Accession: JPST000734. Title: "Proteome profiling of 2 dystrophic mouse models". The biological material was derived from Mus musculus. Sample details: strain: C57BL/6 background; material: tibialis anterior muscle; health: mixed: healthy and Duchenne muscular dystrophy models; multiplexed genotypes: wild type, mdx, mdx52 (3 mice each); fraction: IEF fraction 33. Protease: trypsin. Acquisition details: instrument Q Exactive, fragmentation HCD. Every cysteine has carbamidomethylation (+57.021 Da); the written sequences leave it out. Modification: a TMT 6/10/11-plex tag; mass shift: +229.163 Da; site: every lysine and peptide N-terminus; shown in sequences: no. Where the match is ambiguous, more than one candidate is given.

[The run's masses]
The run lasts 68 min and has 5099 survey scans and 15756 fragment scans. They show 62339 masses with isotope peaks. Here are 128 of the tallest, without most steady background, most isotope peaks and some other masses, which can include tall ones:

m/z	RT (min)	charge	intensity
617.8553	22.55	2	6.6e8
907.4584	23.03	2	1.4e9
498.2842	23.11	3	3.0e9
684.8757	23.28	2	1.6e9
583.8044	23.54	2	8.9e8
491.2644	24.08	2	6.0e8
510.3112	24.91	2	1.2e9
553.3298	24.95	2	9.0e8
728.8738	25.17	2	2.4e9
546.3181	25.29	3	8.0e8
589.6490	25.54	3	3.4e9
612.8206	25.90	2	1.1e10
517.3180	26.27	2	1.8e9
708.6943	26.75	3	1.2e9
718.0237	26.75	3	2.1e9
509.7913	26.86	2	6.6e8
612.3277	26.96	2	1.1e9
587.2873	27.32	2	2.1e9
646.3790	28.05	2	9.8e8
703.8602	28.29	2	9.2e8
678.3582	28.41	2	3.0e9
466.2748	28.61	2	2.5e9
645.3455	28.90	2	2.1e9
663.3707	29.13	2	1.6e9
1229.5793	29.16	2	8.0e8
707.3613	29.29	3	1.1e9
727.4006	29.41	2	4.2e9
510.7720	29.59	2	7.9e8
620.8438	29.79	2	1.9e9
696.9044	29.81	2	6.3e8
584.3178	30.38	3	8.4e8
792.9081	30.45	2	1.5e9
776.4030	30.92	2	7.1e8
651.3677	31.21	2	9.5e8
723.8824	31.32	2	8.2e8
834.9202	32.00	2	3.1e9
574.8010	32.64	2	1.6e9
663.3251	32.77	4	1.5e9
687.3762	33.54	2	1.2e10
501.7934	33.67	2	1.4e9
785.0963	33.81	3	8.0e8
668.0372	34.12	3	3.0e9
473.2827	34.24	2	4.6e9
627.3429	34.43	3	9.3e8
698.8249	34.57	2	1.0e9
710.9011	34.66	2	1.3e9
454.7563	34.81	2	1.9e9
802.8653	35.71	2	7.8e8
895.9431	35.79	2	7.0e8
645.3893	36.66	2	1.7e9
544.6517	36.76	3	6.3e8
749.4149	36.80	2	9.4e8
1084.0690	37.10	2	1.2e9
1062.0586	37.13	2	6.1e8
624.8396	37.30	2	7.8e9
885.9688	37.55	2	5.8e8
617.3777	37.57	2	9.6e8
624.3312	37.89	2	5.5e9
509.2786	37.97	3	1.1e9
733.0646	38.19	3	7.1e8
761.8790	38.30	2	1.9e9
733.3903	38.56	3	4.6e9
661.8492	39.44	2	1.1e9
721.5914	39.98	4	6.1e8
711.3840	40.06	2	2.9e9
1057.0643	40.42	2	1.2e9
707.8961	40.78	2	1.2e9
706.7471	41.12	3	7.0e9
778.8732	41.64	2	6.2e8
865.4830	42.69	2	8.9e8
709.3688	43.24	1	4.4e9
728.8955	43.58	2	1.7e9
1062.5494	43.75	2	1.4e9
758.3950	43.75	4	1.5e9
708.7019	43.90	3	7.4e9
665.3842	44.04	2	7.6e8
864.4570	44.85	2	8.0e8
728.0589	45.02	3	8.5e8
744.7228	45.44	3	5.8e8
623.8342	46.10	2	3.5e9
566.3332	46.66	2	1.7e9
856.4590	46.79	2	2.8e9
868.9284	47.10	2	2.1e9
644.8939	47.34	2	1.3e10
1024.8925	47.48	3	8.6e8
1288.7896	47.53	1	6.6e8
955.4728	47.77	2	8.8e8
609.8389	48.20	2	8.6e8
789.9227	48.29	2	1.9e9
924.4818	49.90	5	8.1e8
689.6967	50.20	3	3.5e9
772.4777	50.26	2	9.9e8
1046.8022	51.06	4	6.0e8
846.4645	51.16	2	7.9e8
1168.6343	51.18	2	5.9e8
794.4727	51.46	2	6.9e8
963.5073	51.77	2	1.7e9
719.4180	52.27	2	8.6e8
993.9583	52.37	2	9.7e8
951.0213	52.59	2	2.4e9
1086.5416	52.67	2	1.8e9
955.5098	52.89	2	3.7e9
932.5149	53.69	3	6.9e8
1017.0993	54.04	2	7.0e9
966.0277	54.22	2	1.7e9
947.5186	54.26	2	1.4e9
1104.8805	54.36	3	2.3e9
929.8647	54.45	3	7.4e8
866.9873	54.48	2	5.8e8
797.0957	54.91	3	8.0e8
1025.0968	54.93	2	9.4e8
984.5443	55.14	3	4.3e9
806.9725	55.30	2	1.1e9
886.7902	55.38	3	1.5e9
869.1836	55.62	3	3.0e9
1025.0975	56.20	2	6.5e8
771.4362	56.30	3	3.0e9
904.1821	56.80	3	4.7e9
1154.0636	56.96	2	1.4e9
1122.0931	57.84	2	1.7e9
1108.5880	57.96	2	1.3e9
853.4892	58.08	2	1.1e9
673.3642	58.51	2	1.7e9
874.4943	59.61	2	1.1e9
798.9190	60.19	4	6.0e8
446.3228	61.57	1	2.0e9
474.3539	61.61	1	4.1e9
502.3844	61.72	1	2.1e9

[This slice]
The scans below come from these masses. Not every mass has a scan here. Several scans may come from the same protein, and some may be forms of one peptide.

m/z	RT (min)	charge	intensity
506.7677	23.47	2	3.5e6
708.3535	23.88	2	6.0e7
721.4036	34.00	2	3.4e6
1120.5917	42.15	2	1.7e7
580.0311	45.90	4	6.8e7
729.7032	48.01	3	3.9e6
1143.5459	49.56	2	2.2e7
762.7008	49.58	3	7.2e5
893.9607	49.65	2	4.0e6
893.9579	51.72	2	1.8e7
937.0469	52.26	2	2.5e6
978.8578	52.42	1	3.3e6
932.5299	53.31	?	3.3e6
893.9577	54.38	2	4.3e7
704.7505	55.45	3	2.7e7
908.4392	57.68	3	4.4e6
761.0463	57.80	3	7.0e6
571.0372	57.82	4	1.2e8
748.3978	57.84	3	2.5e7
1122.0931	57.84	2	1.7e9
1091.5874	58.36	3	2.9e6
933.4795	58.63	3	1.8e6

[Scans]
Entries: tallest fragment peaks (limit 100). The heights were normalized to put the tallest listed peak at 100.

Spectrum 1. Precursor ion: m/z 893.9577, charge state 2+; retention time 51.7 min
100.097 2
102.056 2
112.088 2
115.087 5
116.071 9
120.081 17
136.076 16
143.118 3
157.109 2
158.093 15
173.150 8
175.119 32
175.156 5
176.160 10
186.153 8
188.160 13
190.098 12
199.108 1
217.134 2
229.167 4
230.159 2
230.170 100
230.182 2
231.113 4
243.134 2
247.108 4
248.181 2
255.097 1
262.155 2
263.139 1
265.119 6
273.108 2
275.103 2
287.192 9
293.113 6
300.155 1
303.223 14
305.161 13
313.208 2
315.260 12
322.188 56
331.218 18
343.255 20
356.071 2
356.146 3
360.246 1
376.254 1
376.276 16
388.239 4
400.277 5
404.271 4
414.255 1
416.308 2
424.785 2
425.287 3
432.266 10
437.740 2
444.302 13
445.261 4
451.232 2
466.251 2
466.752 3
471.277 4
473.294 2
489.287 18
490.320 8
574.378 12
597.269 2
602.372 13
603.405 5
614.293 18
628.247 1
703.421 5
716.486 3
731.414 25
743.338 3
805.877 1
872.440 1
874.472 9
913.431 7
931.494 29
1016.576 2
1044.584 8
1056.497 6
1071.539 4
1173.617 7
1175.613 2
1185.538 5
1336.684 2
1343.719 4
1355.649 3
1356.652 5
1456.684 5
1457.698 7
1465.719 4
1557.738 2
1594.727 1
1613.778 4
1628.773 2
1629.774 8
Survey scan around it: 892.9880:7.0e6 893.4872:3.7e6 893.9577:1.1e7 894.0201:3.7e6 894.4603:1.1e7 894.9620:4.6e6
Interpretation: no peptide assigned

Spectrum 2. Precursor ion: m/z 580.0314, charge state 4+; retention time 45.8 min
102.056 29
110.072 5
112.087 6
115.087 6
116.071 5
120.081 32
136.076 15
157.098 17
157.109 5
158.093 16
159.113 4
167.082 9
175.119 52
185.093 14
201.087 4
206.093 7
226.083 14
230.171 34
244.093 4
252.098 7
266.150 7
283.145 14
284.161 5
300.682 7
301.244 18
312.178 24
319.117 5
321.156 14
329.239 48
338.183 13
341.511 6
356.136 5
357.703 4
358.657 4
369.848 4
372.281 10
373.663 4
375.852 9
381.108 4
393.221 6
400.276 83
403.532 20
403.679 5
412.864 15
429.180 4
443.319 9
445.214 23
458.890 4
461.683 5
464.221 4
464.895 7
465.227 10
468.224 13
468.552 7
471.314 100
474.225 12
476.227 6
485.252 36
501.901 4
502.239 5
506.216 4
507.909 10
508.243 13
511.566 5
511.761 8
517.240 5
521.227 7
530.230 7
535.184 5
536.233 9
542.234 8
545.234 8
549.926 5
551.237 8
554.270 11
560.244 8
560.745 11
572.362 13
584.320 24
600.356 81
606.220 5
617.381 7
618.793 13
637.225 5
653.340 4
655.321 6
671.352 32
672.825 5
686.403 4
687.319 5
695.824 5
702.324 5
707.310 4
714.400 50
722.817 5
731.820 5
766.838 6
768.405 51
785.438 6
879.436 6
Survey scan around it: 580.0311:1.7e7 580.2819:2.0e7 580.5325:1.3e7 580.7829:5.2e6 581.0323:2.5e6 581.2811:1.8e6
Interpretation: unidentified

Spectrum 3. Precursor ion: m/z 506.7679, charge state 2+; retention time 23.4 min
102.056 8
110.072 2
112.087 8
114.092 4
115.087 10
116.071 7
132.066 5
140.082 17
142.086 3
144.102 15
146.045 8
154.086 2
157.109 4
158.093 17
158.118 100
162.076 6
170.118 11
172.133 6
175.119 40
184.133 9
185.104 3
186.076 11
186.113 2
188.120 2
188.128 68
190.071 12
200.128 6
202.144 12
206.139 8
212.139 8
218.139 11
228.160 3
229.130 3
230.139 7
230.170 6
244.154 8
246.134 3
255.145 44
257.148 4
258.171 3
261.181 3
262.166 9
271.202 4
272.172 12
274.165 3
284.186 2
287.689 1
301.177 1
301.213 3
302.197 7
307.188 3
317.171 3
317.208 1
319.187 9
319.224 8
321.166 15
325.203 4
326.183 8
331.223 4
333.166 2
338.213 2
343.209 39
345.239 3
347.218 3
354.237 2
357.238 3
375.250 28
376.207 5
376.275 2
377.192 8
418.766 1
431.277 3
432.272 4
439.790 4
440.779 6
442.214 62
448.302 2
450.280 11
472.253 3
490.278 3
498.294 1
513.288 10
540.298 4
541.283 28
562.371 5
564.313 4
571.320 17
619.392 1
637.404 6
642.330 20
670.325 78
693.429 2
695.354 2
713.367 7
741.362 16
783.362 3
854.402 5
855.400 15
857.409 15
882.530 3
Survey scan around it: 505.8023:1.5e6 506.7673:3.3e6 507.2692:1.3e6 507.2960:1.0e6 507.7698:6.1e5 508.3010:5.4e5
Interpretation: D(-h2o)DVEAPR 45%; alternatively DD(-h2o)VEAPR 45%
From: Titin (Ttn, A2ASS6)
What each peak is (best match): 175.12 -> y1, 272.17 -> y2, 343.21 -> y3, 472.25 -> y4, 571.32 -> y5, 442.21 -> b2, 541.28 -> b3, 670.33 -> b4, 741.36 -> b5, 157.11 -> y1-H2O, 158.09 -> y1-NH3, 255.15 -> y2-NH3, 326.18 -> y3-NH3, 513.29 -> a3, 642.33 -> a4, 713.37 -> a5, 102.06 -> immonium E, 112.09 -> immonium R-NH3, 230.17 -> cleaved tag

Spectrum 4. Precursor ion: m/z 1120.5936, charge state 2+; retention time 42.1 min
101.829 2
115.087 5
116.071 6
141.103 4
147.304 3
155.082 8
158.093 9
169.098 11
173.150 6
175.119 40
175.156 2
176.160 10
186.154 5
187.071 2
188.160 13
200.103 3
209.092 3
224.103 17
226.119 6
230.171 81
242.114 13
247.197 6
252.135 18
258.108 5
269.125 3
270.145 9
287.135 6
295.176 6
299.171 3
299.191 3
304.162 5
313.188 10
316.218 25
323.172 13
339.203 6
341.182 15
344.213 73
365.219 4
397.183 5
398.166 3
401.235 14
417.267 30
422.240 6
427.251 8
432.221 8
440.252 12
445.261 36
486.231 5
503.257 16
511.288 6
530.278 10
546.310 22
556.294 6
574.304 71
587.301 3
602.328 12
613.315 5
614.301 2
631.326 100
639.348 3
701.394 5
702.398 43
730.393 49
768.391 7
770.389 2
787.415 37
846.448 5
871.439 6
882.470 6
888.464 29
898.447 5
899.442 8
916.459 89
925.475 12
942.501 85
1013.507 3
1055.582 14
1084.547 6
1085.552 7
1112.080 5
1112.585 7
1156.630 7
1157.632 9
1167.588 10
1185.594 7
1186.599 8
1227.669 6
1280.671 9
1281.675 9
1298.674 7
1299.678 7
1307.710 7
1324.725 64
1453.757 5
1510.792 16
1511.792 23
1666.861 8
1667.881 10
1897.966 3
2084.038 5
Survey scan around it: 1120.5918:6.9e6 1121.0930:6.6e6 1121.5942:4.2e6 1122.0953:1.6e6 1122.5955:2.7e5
Interpretation: NTEGVGEPATIPGSVVAQER 99%
From: Titin (Ttn, A2ASS6)
What each peak is: 175.12 -> y1, 304.16 -> y2, 432.22 -> y3, 503.26 -> y4, 602.33 -> y5, 701.39 -> y6, 942.50 -> y9, 1055.58 -> y10, 1156.63 -> y11, 1227.67 -> y12, 1324.73 -> y13, 1453.76 -> y14, 1510.79 -> y15, 344.21 -> b1, 445.26 -> b2, 574.30 -> b3, 631.33 -> b4, 730.39 -> b5, 787.42 -> b6, 916.46 -> b7, 1013.51 -> b8, 1084.55 -> b9, 1185.59 -> b10, 1298.67 -> b11, 158.09 -> y1-NH3, 287.14 -> y2-NH3, 486.23 -> y4-NH3, 925.48 -> y9-NH3, 427.25 -> b2-H2O, 556.29 -> b3-H2O, 613.32 -> b4-H2O, 614.30 -> b4-NH3, 770.39 -> b6-NH3, 1167.59 -> b10-H2O, 1280.67 -> b11-H2O, 316.22 -> a1, 417.27 -> a2, 546.31 -> a3, 702.40 -> a5, 888.46 -> a7, 1112.08 -> precursor-NH3^2+, 141.10 -> internal-PA-CO, 155.08 -> internal-PG, 169.10 -> internal-PA, 187.07 -> internal-EG, 200.10 -> internal-AQ, 224.10 -> internal-PGS-H2O, 242.11 -> internal-PGS, 252.14 -> internal-PAT-H2O, 258.11 -> internal-QE, 270.15 -> internal-PAT, 299.17 -> internal-VAQ, 341.18 -> internal-PGSV, 440.25 -> internal-PGSVV, 511.29 -> internal-PGSVVA, 230.17 -> cleaved tag, 1085.55 -> b9 iso1, 1112.59 -> precursor-NH3^2+ iso1, 1186.60 -> b10 iso1, 1281.68 -> b11-H2O iso1, 1299.68 -> b11 iso1, 1511.79 -> y15 iso1

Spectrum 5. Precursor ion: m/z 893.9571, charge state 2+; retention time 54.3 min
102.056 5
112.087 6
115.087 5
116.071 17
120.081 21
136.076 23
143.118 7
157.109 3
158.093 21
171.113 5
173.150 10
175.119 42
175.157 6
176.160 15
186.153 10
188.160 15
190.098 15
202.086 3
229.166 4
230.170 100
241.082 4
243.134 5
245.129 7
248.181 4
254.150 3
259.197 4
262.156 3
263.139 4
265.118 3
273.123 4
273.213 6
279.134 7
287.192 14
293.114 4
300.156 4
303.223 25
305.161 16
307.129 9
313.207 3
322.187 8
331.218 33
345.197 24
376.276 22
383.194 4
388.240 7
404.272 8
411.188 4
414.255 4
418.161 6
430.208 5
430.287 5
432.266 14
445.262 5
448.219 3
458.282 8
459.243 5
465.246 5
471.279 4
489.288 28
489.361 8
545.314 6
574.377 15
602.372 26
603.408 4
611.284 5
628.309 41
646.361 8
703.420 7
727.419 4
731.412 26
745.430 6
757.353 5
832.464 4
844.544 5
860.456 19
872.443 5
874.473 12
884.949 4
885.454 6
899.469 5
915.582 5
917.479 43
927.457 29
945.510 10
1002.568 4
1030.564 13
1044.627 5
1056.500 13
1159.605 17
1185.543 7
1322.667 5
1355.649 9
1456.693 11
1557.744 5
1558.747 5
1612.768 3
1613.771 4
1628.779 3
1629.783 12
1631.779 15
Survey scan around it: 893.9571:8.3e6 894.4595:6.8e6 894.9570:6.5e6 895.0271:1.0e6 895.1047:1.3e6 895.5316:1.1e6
Interpretation: unknown

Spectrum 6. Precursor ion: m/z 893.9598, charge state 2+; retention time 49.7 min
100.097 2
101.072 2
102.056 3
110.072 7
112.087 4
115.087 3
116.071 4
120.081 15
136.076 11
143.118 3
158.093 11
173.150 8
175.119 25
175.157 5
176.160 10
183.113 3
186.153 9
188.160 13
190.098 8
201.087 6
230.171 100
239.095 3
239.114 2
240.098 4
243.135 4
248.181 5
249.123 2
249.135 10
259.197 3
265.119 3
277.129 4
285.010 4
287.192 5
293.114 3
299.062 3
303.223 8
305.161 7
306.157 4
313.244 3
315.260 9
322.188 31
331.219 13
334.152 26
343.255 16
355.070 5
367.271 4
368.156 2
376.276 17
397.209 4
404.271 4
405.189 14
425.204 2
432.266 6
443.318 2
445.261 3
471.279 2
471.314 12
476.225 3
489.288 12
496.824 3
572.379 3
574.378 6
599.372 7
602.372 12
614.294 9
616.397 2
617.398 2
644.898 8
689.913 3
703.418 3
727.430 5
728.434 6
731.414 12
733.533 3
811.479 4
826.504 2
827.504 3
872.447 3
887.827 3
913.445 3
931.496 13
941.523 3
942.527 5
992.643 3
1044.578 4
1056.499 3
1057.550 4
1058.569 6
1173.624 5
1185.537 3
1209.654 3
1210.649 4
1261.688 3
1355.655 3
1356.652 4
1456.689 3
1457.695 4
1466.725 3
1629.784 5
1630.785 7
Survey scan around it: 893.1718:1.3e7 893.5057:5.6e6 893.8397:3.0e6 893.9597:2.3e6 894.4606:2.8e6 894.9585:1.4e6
Interpretation: TTGLEE(me)GIEYEFR 90%
From: Titin (Ttn, A2ASS6)
What each peak is: 175.12 -> y1, 322.19 -> y2, 614.29 -> y4, 913.45 -> y7, 1056.50 -> y8, 1185.54 -> y9, 1355.66 -> y11, 1456.69 -> y12, 331.22 -> b1, 432.27 -> b2, 489.29 -> b3, 602.37 -> b4, 731.41 -> b5, 931.50 -> b7, 1044.58 -> b8, 1173.62 -> b9, 158.09 -> y1-NH3, 305.16 -> y2-NH3, 471.28 -> b3-H2O, 303.22 -> a1, 404.27 -> a2, 574.38 -> a4, 703.42 -> a5, 102.06 -> immonium E, 112.09 -> immonium R-NH3, 120.08 -> immonium F, 136.08 -> immonium Y, 230.17 -> cleaved tag, 1356.65 -> y11 iso1, 1457.70 -> y12 iso1

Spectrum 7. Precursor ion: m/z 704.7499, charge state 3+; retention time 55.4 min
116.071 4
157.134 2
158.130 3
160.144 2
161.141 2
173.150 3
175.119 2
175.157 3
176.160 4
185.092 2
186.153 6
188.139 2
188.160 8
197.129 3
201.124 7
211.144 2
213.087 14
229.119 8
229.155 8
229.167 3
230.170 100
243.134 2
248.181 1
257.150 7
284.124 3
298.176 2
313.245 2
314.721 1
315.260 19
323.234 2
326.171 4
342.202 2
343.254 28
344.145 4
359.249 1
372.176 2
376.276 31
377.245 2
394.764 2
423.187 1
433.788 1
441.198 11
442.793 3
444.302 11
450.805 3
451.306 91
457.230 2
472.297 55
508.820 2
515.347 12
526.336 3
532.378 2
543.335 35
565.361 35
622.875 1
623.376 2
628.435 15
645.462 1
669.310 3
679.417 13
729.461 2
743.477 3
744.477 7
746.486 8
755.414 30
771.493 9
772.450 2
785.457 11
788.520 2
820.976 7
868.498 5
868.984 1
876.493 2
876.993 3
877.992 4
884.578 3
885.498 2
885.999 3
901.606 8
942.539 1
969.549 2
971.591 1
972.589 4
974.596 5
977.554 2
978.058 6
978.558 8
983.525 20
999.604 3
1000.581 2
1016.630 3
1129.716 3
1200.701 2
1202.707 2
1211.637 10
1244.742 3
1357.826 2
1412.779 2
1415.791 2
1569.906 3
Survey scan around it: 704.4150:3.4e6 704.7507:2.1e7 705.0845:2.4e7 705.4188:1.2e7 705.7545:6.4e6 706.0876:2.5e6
Interpretation: LEAPDIDLDLE(me)LRK 90%
From: Titin (Ttn, A2ASS6)
What each peak is: 376.28 -> y1, 532.38 -> y2, 645.46 -> y3, 323.23 -> y3^2+, 788.52 -> y4, 394.76 -> y4^2+, 901.61 -> y5, 451.31 -> y5^2+, 1016.63 -> y6, 508.82 -> y6^2+, 1129.72 -> y7, 565.36 -> y7^2+, 1244.74 -> y8, 622.88 -> y8^2+, 1357.83 -> y9, 679.42 -> y9^2+, 1569.91 -> y11, 785.46 -> y11^2+, 820.98 -> y12^2+, 885.50 -> y13^2+, 343.25 -> b1, 472.30 -> b2, 543.34 -> b3, 755.41 -> b5, 868.50 -> b6, 983.53 -> b7, 1211.64 -> b9, 868.98 -> b13^2+, 359.25 -> y1-NH3, 628.44 -> y3-NH3, 314.72 -> y3-NH3^2+, 771.49 -> y4-NH3, 884.58 -> y5-NH3, 442.79 -> y5-NH3^2+, 999.60 -> y6-NH3, 876.49 -> y13-H2O^2+, 315.26 -> a1, 444.30 -> a2, 185.09 -> internal-PD-CO, 201.12 -> internal-DI-CO, 213.09 -> internal-PD, 229.12 -> internal-DI, 229.16 -> internal-LE(me)-CO, 257.15 -> internal-LE(me), 284.12 -> internal-APD, 326.17 -> internal-PDI, 342.20 -> internal-IDL, 344.15 -> internal-DID, 372.18 -> internal-DLE(me), 441.20 -> internal-PDID, 457.23 -> internal-DIDL, 526.34 -> internal-LE(me)LR, 669.31 -> internal-PDIDLD, 230.17 -> cleaved tag, 623.38 -> y8^2+ iso1, 876.99 -> y13-H2O^2+ iso1, 886.00 -> y13^2+ iso1

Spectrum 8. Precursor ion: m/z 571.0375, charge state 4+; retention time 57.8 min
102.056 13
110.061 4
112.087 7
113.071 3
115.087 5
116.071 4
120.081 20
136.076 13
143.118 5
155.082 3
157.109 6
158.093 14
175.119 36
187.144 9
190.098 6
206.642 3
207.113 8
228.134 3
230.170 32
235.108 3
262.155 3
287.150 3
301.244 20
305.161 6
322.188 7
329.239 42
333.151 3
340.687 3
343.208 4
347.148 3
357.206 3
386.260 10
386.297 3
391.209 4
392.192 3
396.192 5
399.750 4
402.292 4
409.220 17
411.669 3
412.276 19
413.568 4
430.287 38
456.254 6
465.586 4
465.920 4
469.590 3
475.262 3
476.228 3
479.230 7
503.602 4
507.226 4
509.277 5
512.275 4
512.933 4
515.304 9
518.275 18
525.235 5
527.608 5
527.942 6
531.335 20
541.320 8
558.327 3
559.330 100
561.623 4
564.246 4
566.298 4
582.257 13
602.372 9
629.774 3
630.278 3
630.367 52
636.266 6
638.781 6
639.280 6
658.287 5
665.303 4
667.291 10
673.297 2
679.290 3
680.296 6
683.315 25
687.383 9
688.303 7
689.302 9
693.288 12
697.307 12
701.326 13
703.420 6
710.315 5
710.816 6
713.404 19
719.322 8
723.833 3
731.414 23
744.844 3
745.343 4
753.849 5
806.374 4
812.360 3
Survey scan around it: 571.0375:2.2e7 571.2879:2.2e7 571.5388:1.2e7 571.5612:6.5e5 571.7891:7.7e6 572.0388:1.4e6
Interpretation: VTEATITGLIQGEEYSFR and a calcium ion in place of two protons (+37.947 Da), position not fixed by the fragments 90%
From: Titin (Ttn, A2ASS6)
What each peak is: 175.12 -> y1, 322.19 -> y2, 409.22 -> y3, 701.33 -> y5, 719.32 -> y12^2+, 329.24 -> b1, 430.29 -> b2, 559.33 -> b3, 630.37 -> b4, 731.41 -> b5, 157.11 -> y1-H2O, 158.09 -> y1-NH3, 305.16 -> y2-NH3, 391.21 -> y3-H2O, 392.19 -> y3-NH3, 683.32 -> y5-H2O, 710.32 -> y12-H2O^2+, 412.28 -> b2-H2O, 541.32 -> b3-H2O, 713.40 -> b5-H2O, 301.24 -> a1, 402.29 -> a2, 531.34 -> a3, 602.37 -> a4, 703.42 -> a5, 207.11 -> internal-SF-CO, 235.11 -> internal-SF, 102.06 -> immonium E, 112.09 -> immonium R-NH3, 120.08 -> immonium F, 136.08 -> immonium Y, 230.17 -> cleaved tag, 710.82 -> y12-H2O^2+ iso1

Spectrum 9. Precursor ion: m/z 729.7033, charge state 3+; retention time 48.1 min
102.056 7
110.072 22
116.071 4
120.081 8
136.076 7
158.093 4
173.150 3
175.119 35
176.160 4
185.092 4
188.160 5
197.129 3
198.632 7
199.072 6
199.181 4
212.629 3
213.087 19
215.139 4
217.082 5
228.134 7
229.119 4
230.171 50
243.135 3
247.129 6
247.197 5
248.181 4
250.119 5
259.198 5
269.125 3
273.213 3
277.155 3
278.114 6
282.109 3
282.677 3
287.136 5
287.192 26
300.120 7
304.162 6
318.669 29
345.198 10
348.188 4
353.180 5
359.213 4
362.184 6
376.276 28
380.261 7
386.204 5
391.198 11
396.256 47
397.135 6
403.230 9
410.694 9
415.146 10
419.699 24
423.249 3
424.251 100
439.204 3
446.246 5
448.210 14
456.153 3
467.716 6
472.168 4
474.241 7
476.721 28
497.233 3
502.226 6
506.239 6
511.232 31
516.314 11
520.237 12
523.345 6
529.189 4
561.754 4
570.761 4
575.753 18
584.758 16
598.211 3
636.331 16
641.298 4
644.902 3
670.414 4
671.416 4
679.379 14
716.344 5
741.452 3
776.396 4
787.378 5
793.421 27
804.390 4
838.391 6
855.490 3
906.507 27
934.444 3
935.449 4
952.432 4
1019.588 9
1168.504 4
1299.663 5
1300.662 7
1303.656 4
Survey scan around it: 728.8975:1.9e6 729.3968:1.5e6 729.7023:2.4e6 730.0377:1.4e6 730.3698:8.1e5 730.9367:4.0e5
Interpretation: GHPDSDGGSEIINYIVER 99%
From: Titin (Ttn, A2ASS6)
What each peak is: 175.12 -> y1, 304.16 -> y2, 403.23 -> y3, 516.31 -> y4, 679.38 -> y5, 793.42 -> y6, 906.51 -> y7, 1019.59 -> y8, 287.19 -> b1, 424.25 -> b2, 212.63 -> b2^2+, 636.33 -> b4, 318.67 -> b4^2+, 362.18 -> b5^2+, 838.39 -> b6, 419.70 -> b6^2+, 448.21 -> b7^2+, 952.43 -> b8, 476.72 -> b8^2+, 520.24 -> b9^2+, 1168.50 -> b10, 584.76 -> b10^2+, 641.30 -> b11^2+, 158.09 -> y1-NH3, 287.14 -> y2-NH3, 386.20 -> y3-NH3, 353.18 -> b5-H2O^2+, 410.69 -> b6-H2O^2+, 439.20 -> b7-H2O^2+, 467.72 -> b8-H2O^2+, 511.23 -> b9-H2O^2+, 575.75 -> b10-H2O^2+, 259.20 -> a1, 396.26 -> a2, 185.09 -> internal-PD-CO, 199.07 -> internal-SE-H2O, 213.09 -> internal-PD, 215.14 -> internal-EI-CO, 217.08 -> internal-SE, 228.13 -> internal-IN, 229.12 -> internal-VE, 243.14 -> internal-EI, 250.12 -> internal-NY-CO, 277.16 -> internal-YI, 278.11 -> internal-NY, 282.11 -> internal-PDS-H2O, 300.12 -> internal-PDS, 391.20 -> internal-INY, 415.15 -> internal-PDSD, 472.17 -> internal-PDSDG, 529.19 -> internal-PDSDGG, 102.06 -> immonium E, 110.07 -> immonium H, 136.08 -> immonium Y, 230.17 -> cleaved tag

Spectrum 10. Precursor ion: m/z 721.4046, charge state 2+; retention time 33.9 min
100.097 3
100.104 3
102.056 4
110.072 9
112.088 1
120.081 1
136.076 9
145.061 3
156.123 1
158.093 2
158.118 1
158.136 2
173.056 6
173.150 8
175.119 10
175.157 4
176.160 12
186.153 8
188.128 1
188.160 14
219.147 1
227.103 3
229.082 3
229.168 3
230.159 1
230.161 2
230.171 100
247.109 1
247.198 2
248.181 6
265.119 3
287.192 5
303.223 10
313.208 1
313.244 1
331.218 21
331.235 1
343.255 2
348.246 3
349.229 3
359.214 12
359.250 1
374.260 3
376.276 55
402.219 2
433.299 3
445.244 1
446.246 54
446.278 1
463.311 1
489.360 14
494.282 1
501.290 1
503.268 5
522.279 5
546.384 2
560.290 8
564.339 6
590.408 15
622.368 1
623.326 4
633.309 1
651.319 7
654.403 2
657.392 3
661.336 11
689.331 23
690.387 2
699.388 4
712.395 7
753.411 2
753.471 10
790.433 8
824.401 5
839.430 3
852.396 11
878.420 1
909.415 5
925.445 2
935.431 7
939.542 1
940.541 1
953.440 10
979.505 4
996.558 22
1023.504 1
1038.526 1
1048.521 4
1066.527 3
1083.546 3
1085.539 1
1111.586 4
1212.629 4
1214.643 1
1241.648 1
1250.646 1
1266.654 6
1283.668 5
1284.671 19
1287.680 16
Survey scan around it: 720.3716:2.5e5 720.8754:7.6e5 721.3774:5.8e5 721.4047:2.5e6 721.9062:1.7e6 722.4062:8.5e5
Interpretation: TDGGQ(deam)YTLK 99%
From: Titin (Ttn, A2ASS6)
What each peak is: 376.28 -> y1, 489.36 -> y2, 590.41 -> y3, 753.47 -> y4, 939.54 -> y6, 996.56 -> y7, 1111.59 -> y8, 331.22 -> b1, 446.25 -> b2, 503.27 -> b3, 560.29 -> b4, 689.33 -> b5, 852.40 -> b6, 953.44 -> b7, 1066.53 -> b8, 359.25 -> y1-NH3, 935.43 -> b7-H2O, 1048.52 -> b8-H2O, 303.22 -> a1, 661.34 -> a5, 824.40 -> a6, 925.45 -> a7, 1038.53 -> a8, 712.40 -> precursor-H2O^2+, 145.06 -> internal-DG-CO, 173.06 -> internal-DG, 247.11 -> internal-YT-H2O, 265.12 -> internal-YT, 136.08 -> immonium Y, 230.17 -> cleaved tag

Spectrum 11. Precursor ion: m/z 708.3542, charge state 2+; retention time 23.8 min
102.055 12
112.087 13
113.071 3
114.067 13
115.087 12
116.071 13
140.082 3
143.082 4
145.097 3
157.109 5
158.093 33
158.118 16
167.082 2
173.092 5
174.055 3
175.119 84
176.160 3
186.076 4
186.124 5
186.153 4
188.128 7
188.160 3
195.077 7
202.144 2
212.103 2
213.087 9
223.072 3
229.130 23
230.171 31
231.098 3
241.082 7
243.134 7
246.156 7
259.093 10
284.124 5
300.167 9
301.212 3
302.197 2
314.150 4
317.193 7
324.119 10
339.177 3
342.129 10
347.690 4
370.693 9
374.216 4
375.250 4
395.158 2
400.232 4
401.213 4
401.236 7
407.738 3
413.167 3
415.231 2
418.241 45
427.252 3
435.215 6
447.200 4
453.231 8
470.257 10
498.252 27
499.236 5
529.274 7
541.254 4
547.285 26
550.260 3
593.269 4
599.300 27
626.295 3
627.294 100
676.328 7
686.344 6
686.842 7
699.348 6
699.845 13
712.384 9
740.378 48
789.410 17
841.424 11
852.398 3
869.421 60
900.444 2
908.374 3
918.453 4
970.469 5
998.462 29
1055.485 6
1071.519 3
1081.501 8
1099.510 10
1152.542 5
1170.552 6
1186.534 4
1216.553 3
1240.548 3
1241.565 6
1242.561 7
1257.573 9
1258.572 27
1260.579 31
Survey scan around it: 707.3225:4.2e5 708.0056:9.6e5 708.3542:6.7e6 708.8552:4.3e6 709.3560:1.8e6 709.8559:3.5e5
Interpretation: D(-h2o)GNELEETAAR 90%
From: Titin (Ttn, A2ASS6)
What each peak is: 175.12 -> y1, 246.16 -> y2, 317.19 -> y3, 418.24 -> y4, 547.29 -> y5, 676.33 -> y6, 789.41 -> y7, 918.45 -> y8, 498.25 -> b3, 627.29 -> b4, 740.38 -> b5, 869.42 -> b6, 998.46 -> b7, 1099.51 -> b8, 1170.55 -> b9, 157.11 -> y1-H2O, 158.09 -> y1-NH3, 229.13 -> y2-NH3, 300.17 -> y3-NH3, 400.23 -> y4-H2O, 401.21 -> y4-NH3, 529.27 -> y5-H2O, 900.44 -> y8-H2O, 852.40 -> b6-NH3, 1081.50 -> b8-H2O, 1152.54 -> b9-H2O, 470.26 -> a3, 599.30 -> a4, 712.38 -> a5, 841.42 -> a6, 970.47 -> a7, 1071.52 -> a8, 699.35 -> precursor-H2O^2+, 699.85 -> precursor-NH3^2+, 115.09 -> internal-AA-CO, 143.08 -> internal-AA, 145.10 -> internal-TA-CO, 173.09 -> internal-TA, 213.09 -> internal-ET-H2O, 231.10 -> internal-ET, 241.08 -> internal-EE-H2O, 243.13 -> internal-EL, 259.09 -> internal-EE, 102.06 -> immonium E, 112.09 -> immonium R-NH3, 230.17 -> cleaved tag

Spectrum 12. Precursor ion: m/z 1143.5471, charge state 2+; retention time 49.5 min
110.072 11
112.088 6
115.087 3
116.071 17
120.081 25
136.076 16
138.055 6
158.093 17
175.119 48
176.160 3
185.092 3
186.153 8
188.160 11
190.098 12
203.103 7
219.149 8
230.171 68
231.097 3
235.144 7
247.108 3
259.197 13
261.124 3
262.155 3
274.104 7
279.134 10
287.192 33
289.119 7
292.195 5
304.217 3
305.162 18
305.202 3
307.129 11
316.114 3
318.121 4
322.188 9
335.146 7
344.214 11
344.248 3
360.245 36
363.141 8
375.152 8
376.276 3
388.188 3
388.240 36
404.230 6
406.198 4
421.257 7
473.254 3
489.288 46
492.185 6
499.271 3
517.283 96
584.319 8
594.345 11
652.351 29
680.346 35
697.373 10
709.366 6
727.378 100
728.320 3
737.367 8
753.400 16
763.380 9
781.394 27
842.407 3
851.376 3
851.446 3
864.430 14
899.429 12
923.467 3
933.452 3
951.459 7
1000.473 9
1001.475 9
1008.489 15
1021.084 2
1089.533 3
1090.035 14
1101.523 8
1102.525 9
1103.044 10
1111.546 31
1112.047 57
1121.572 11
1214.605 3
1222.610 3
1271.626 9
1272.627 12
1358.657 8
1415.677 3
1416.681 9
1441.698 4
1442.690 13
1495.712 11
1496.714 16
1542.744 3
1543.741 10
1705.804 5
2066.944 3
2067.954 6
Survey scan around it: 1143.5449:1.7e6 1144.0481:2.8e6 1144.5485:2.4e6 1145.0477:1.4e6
Interpretation: GTEYTM(ox)SGLTTGDE(me)YVFR 90%
From: Titin (Ttn, A2ASS6)
What each peak is: 175.12 -> y1, 322.19 -> y2, 421.26 -> y3, 584.32 -> y4, 727.38 -> y5, 842.41 -> y6, 899.43 -> y7, 1000.47 -> y8, 1101.52 -> y9, 1214.61 -> y10, 1271.63 -> y11, 1358.66 -> y12, 287.19 -> b1, 388.24 -> b2, 517.28 -> b3, 680.35 -> b4, 781.39 -> b5, 158.09 -> y1-NH3, 305.16 -> y2-NH3, 404.23 -> y3-NH3, 709.37 -> y5-H2O, 1441.70 -> y13-CH4SO, 1542.74 -> y14-CH4SO, 1705.80 -> y15-CH4SO, 499.27 -> b3-H2O, 763.38 -> b5-H2O, 864.43 -> b6-CH4SO, 951.46 -> b7-CH4SO, 1008.49 -> b8-CH4SO, 1121.57 -> b9-CH4SO, 1222.61 -> b10-CH4SO, 1495.71 -> b13-CH4SO, 259.20 -> a1, 360.25 -> a2, 489.29 -> a3, 652.35 -> a4, 753.40 -> a5, 1111.55 -> precursor-CH4SO^2+, 185.09 -> internal-TT-H2O, 203.10 -> internal-TT, 231.10 -> internal-TE, 274.10 -> internal-TGD, 279.13 -> internal-E(me)Y-CO, 289.12 -> internal-E(me)Y-H2O, 307.13 -> internal-E(me)Y, 316.11 -> internal-GDE(me), 375.15 -> internal-TTGD, 388.19 -> internal-E(me)YV-H2O, 406.20 -> internal-E(me)YV, 112.09 -> immonium R-NH3, 120.08 -> immonium F, 136.08 -> immonium Y, 230.17 -> cleaved tag, 1001.48 -> y8 iso1, 1102.53 -> y9 iso1, 1112.05 -> precursor-CH4SO^2+ iso1, 1272.63 -> y11 iso1, 1496.71 -> b13-CH4SO iso1

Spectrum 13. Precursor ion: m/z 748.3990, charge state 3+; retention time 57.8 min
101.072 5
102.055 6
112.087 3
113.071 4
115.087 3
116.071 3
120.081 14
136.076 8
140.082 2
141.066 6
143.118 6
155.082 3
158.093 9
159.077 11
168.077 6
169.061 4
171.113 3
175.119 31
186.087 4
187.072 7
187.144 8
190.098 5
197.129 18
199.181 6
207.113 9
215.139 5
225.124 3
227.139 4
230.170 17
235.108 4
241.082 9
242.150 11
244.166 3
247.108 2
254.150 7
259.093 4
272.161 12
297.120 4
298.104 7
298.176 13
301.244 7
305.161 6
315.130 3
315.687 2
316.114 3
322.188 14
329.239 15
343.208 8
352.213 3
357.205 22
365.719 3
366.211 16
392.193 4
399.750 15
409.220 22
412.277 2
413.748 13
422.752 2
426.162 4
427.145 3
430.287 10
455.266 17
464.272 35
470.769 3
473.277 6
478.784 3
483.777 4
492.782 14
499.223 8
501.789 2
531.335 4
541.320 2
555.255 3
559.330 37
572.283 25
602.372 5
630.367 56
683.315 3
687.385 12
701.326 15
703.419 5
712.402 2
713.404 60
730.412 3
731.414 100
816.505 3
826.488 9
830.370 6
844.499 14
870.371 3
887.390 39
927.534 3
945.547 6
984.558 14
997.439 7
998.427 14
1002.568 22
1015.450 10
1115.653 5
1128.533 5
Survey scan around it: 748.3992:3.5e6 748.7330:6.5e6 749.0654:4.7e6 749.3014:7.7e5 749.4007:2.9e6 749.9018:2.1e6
Compared with scan 8, this peptide measures about 37.95 Da lighter. Recurring here: that scan's b2, b3, b4, b5, y1, y2, y3 and y5.
Interpretation: VTEATITGLIQGEEYSFR 99%
From: Titin (Ttn, A2ASS6)
What each peak is: 175.12 -> y1, 322.19 -> y2, 409.22 -> y3, 572.28 -> y4, 701.33 -> y5, 830.37 -> y6, 887.39 -> y7, 1015.45 -> y8, 1128.53 -> y9, 329.24 -> b1, 430.29 -> b2, 559.33 -> b3, 630.37 -> b4, 731.41 -> b5, 844.50 -> b6, 945.55 -> b7, 1002.57 -> b8, 1115.65 -> b9, 158.09 -> y1-NH3, 305.16 -> y2-NH3, 392.19 -> y3-NH3, 555.26 -> y4-NH3, 683.32 -> y5-H2O, 870.37 -> y7-NH3, 997.44 -> y8-H2O, 998.43 -> y8-NH3, 499.22 -> y8-H2O^2+, 412.28 -> b2-H2O, 541.32 -> b3-H2O, 713.40 -> b5-H2O, 826.49 -> b6-H2O, 927.53 -> b7-H2O, 984.56 -> b8-H2O, 301.24 -> a1, 531.34 -> a3, 602.37 -> a4, 703.42 -> a5, 816.51 -> a6, 141.07 -> internal-TG-H2O, 143.12 -> internal-GL-CO, 159.08 -> internal-TG, 169.06 -> internal-GE-H2O, 171.11 -> internal-GL, 186.09 -> internal-QG, 187.07 -> internal-GE, 187.14 -> internal-TI-CO, 197.13 -> internal-TI-H2O, 207.11 -> internal-SF-CO, 215.14 -> internal-TI, 235.11 -> internal-SF, 241.08 -> internal-EE-H2O, 242.15 -> internal-IQ, 254.15 -> internal-ITG-H2O, 259.09 -> internal-EE, 272.16 -> internal-ITG, 297.12 -> internal-QGE-H2O, 298.10 -> internal-GEE-H2O, 315.13 -> internal-QGE, 316.11 -> internal-GEE, 101.07 -> immonium Q, 102.06 -> immonium E, 112.09 -> immonium R-NH3, 120.08 -> immonium F, 136.08 -> immonium Y, 230.17 -> cleaved tag

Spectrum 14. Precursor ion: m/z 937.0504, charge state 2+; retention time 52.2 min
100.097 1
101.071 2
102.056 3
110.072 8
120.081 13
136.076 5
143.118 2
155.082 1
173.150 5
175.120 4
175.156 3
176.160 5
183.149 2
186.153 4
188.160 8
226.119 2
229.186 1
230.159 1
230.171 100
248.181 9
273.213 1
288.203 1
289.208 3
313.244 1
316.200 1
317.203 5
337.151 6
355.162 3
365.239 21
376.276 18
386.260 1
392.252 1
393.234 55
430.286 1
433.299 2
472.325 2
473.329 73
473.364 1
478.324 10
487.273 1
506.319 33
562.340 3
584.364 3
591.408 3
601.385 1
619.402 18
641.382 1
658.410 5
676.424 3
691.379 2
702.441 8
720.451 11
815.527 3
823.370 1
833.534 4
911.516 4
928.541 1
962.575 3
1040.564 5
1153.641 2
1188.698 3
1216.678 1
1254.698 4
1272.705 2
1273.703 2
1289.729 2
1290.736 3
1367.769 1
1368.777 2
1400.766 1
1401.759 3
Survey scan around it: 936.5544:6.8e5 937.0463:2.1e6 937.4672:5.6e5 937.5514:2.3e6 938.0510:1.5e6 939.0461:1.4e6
Interpretation: YILTIEN(-nh3)GVGQPK 70%
From: Titin (Ttn, A2ASS6), if the peptide is right
What each peak is: 376.28 -> y1, 473.33 -> y2, 601.39 -> y3, 658.41 -> y4, 911.52 -> y7, 1040.56 -> y8, 1153.64 -> y9, 1254.70 -> y10, 1367.77 -> y11, 393.23 -> b1, 506.32 -> b2, 619.40 -> b3, 720.45 -> b4, 833.53 -> b5, 962.58 -> b6, 1272.71 -> b10, 1400.77 -> b11, 584.36 -> y3-NH3, 641.38 -> y4-NH3, 702.44 -> b4-H2O, 815.53 -> b5-H2O, 365.24 -> a1, 478.32 -> a2, 591.41 -> a3, 928.54 -> precursor-NH3^2+, 226.12 -> internal-QP, 101.07 -> immonium Q, 102.06 -> immonium E, 136.08 -> immonium Y, 230.17 -> cleaved tag, 1273.70 -> b10 iso1

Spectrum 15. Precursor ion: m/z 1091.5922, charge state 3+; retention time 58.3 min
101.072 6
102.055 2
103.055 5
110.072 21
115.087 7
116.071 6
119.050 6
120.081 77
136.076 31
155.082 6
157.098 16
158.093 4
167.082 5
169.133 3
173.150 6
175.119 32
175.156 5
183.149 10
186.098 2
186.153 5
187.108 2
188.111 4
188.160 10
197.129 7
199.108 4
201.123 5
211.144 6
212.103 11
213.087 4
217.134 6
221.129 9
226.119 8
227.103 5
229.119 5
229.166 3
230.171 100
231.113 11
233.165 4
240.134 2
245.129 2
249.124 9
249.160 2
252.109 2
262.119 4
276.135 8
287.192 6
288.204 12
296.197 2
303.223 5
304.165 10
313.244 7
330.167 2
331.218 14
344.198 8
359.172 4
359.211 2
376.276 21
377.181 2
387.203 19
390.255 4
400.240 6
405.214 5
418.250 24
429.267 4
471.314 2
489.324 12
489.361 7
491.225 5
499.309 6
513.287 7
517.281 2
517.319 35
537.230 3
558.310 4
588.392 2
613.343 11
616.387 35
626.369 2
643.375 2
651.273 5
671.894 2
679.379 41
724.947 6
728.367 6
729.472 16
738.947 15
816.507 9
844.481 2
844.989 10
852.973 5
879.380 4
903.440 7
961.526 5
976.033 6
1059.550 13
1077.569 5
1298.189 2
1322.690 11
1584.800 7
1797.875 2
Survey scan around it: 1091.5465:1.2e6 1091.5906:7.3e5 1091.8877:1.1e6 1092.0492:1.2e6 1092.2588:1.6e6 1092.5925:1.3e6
Interpretation: TSVVLSW(ox)TKPDFDGGSIITDYLVER 75%
From: Titin (Ttn, A2ASS6), if the peptide is right
What each peak is: 175.12 -> y1, 304.17 -> y2, 679.38 -> y5, 1322.69 -> y12, 1584.80 -> y14, 1077.57 -> y17^2+, 331.22 -> b1, 418.25 -> b2, 517.32 -> b3, 616.39 -> b4, 729.47 -> b5, 816.51 -> b6, 738.95 -> b9^2+, 844.99 -> b11^2+, 976.03 -> b13^2+, 158.09 -> y1-NH3, 400.24 -> b2-H2O, 499.31 -> b3-H2O, 303.22 -> a1, 390.26 -> a2, 489.32 -> a3, 588.39 -> a4, 187.11 -> internal-SV, 201.12 -> internal-LS, 213.09 -> internal-PD, 229.12 -> internal-VE, 330.17 -> internal-ITD, 102.06 -> immonium E, 120.08 -> immonium F, 136.08 -> immonium Y, 230.17 -> cleaved tag

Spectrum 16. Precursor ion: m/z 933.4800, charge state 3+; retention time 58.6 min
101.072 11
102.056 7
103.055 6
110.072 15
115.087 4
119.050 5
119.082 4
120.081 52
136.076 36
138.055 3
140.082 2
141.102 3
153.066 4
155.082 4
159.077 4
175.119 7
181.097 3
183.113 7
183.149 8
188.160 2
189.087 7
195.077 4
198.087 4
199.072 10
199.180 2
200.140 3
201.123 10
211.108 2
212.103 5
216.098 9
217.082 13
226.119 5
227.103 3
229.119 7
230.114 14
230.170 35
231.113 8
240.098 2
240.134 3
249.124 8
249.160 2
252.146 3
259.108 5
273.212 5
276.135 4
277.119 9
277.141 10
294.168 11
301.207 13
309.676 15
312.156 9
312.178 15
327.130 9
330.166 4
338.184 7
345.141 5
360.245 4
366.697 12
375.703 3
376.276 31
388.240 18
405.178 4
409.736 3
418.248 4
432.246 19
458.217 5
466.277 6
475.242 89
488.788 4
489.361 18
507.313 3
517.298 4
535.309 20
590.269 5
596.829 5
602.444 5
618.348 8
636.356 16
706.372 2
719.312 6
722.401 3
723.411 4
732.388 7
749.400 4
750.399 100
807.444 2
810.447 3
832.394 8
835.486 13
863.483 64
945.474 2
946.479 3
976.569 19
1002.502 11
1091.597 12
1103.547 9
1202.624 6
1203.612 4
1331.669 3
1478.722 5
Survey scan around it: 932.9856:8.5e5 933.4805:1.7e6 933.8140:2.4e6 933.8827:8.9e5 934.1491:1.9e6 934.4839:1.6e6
Interpretation: ASFTNIIDTQFEVTGLLEDHRY 99%
From: Titin (Ttn, A2ASS6)
What each peak is: 338.18 -> y2, 475.24 -> y3, 590.27 -> y4, 719.31 -> y5, 832.39 -> y6, 945.47 -> y7, 1002.50 -> y8, 1103.55 -> y9, 1202.62 -> y10, 1331.67 -> y11, 1478.72 -> y12, 301.21 -> b1, 388.24 -> b2, 535.31 -> b3, 636.36 -> b4, 750.40 -> b5, 863.48 -> b6, 976.57 -> b7, 1091.60 -> b8, 458.22 -> y3-NH3, 517.30 -> b3-H2O, 618.35 -> b4-H2O, 732.39 -> b5-H2O, 273.21 -> a1, 360.25 -> a2, 507.31 -> a3, 722.40 -> a5, 835.49 -> a6, 159.08 -> internal-TG, 183.11 -> internal-VT-H2O, 189.09 -> internal-DT-CO, 198.09 -> internal-TN-H2O, 199.07 -> internal-DT-H2O, 201.12 -> internal-VT, 212.10 -> internal-TQ-H2O, 216.10 -> internal-TN, 217.08 -> internal-DT, 229.12 -> internal-ID, 230.11 -> internal-TQ, 231.11 -> internal-FT-H2O, 249.12 -> internal-FT, 259.11 -> internal-FE-H2O, 276.14 -> internal-QF, 277.12 -> internal-FE, 294.17 -> internal-HR, 312.16 -> internal-IDT-H2O, 327.13 -> internal-DTQ-H2O, 330.17 -> internal-IDT, 345.14 -> internal-DTQ, 405.18 -> internal-QFE, 101.07 -> immonium Q, 102.06 -> immonium E, 110.07 -> immonium H, 120.08 -> immonium F, 136.08 -> immonium Y, 230.17 -> cleaved tag

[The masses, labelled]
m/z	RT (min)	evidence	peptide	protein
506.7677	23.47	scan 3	D(-h2o)DVEAPR (site uncertain)	Ttn
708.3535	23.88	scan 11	D(-h2o)GNELEETAAR	Ttn
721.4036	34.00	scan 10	TDGGQ(deam)YTLK	Ttn
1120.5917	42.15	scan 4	NTEGVGEPATIPGSVVAQER	Ttn
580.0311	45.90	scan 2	not assigned	-
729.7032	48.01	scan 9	GHPDSDGGSEIINYIVER	Ttn
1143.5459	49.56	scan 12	GTEYTM(ox)SGLTTGDE(me)YVFR	Ttn
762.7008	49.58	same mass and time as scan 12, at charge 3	GTEYTM(ox)SGLTTGDE(me)YVFR	Ttn
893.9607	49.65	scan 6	TTGLEE(me)GIEYEFR	Ttn
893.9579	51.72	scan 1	not assigned	-
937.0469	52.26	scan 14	YILTIEN(-nh3)GVGQPK (uncertain)	Ttn, if the peptide is right
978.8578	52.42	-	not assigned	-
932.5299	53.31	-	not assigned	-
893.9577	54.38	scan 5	not assigned	-
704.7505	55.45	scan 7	LEAPDIDLDLE(me)LRK	Ttn
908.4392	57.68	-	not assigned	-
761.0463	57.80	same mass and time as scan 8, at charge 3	VTEATITGLIQGEEYSFR with a calcium ion in place of two protons (+37.947 Da); the site is not settled	Ttn
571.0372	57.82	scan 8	VTEATITGLIQGEEYSFR plus a calcium ion in place of two protons (+37.947 Da), site not determined	Ttn
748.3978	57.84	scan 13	VTEATITGLIQGEEYSFR	Ttn
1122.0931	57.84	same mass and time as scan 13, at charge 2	VTEATITGLIQGEEYSFR	Ttn
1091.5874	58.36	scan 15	TSVVLSW(ox)TKPDFDGGSIITDYLVER (uncertain)	Ttn, if the peptide is right
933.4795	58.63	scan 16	ASFTNIIDTQFEVTGLLEDHRY	Ttn

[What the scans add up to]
- Scans 3, 4, 6, 7, 8, 9, 10, 11, 12, 13 and 16: 10 peptides of Titin (Ttn, A2ASS6). These scans cover residues 23465-23482, 23892-23909, 24191-24203, 24277-24298, 24726-24739, 26533-26543, 26563-26571, 26871-26890, 27571-27577 and 27928-27945 of its 35213 residues. Scans 14 and 15 may belong here too.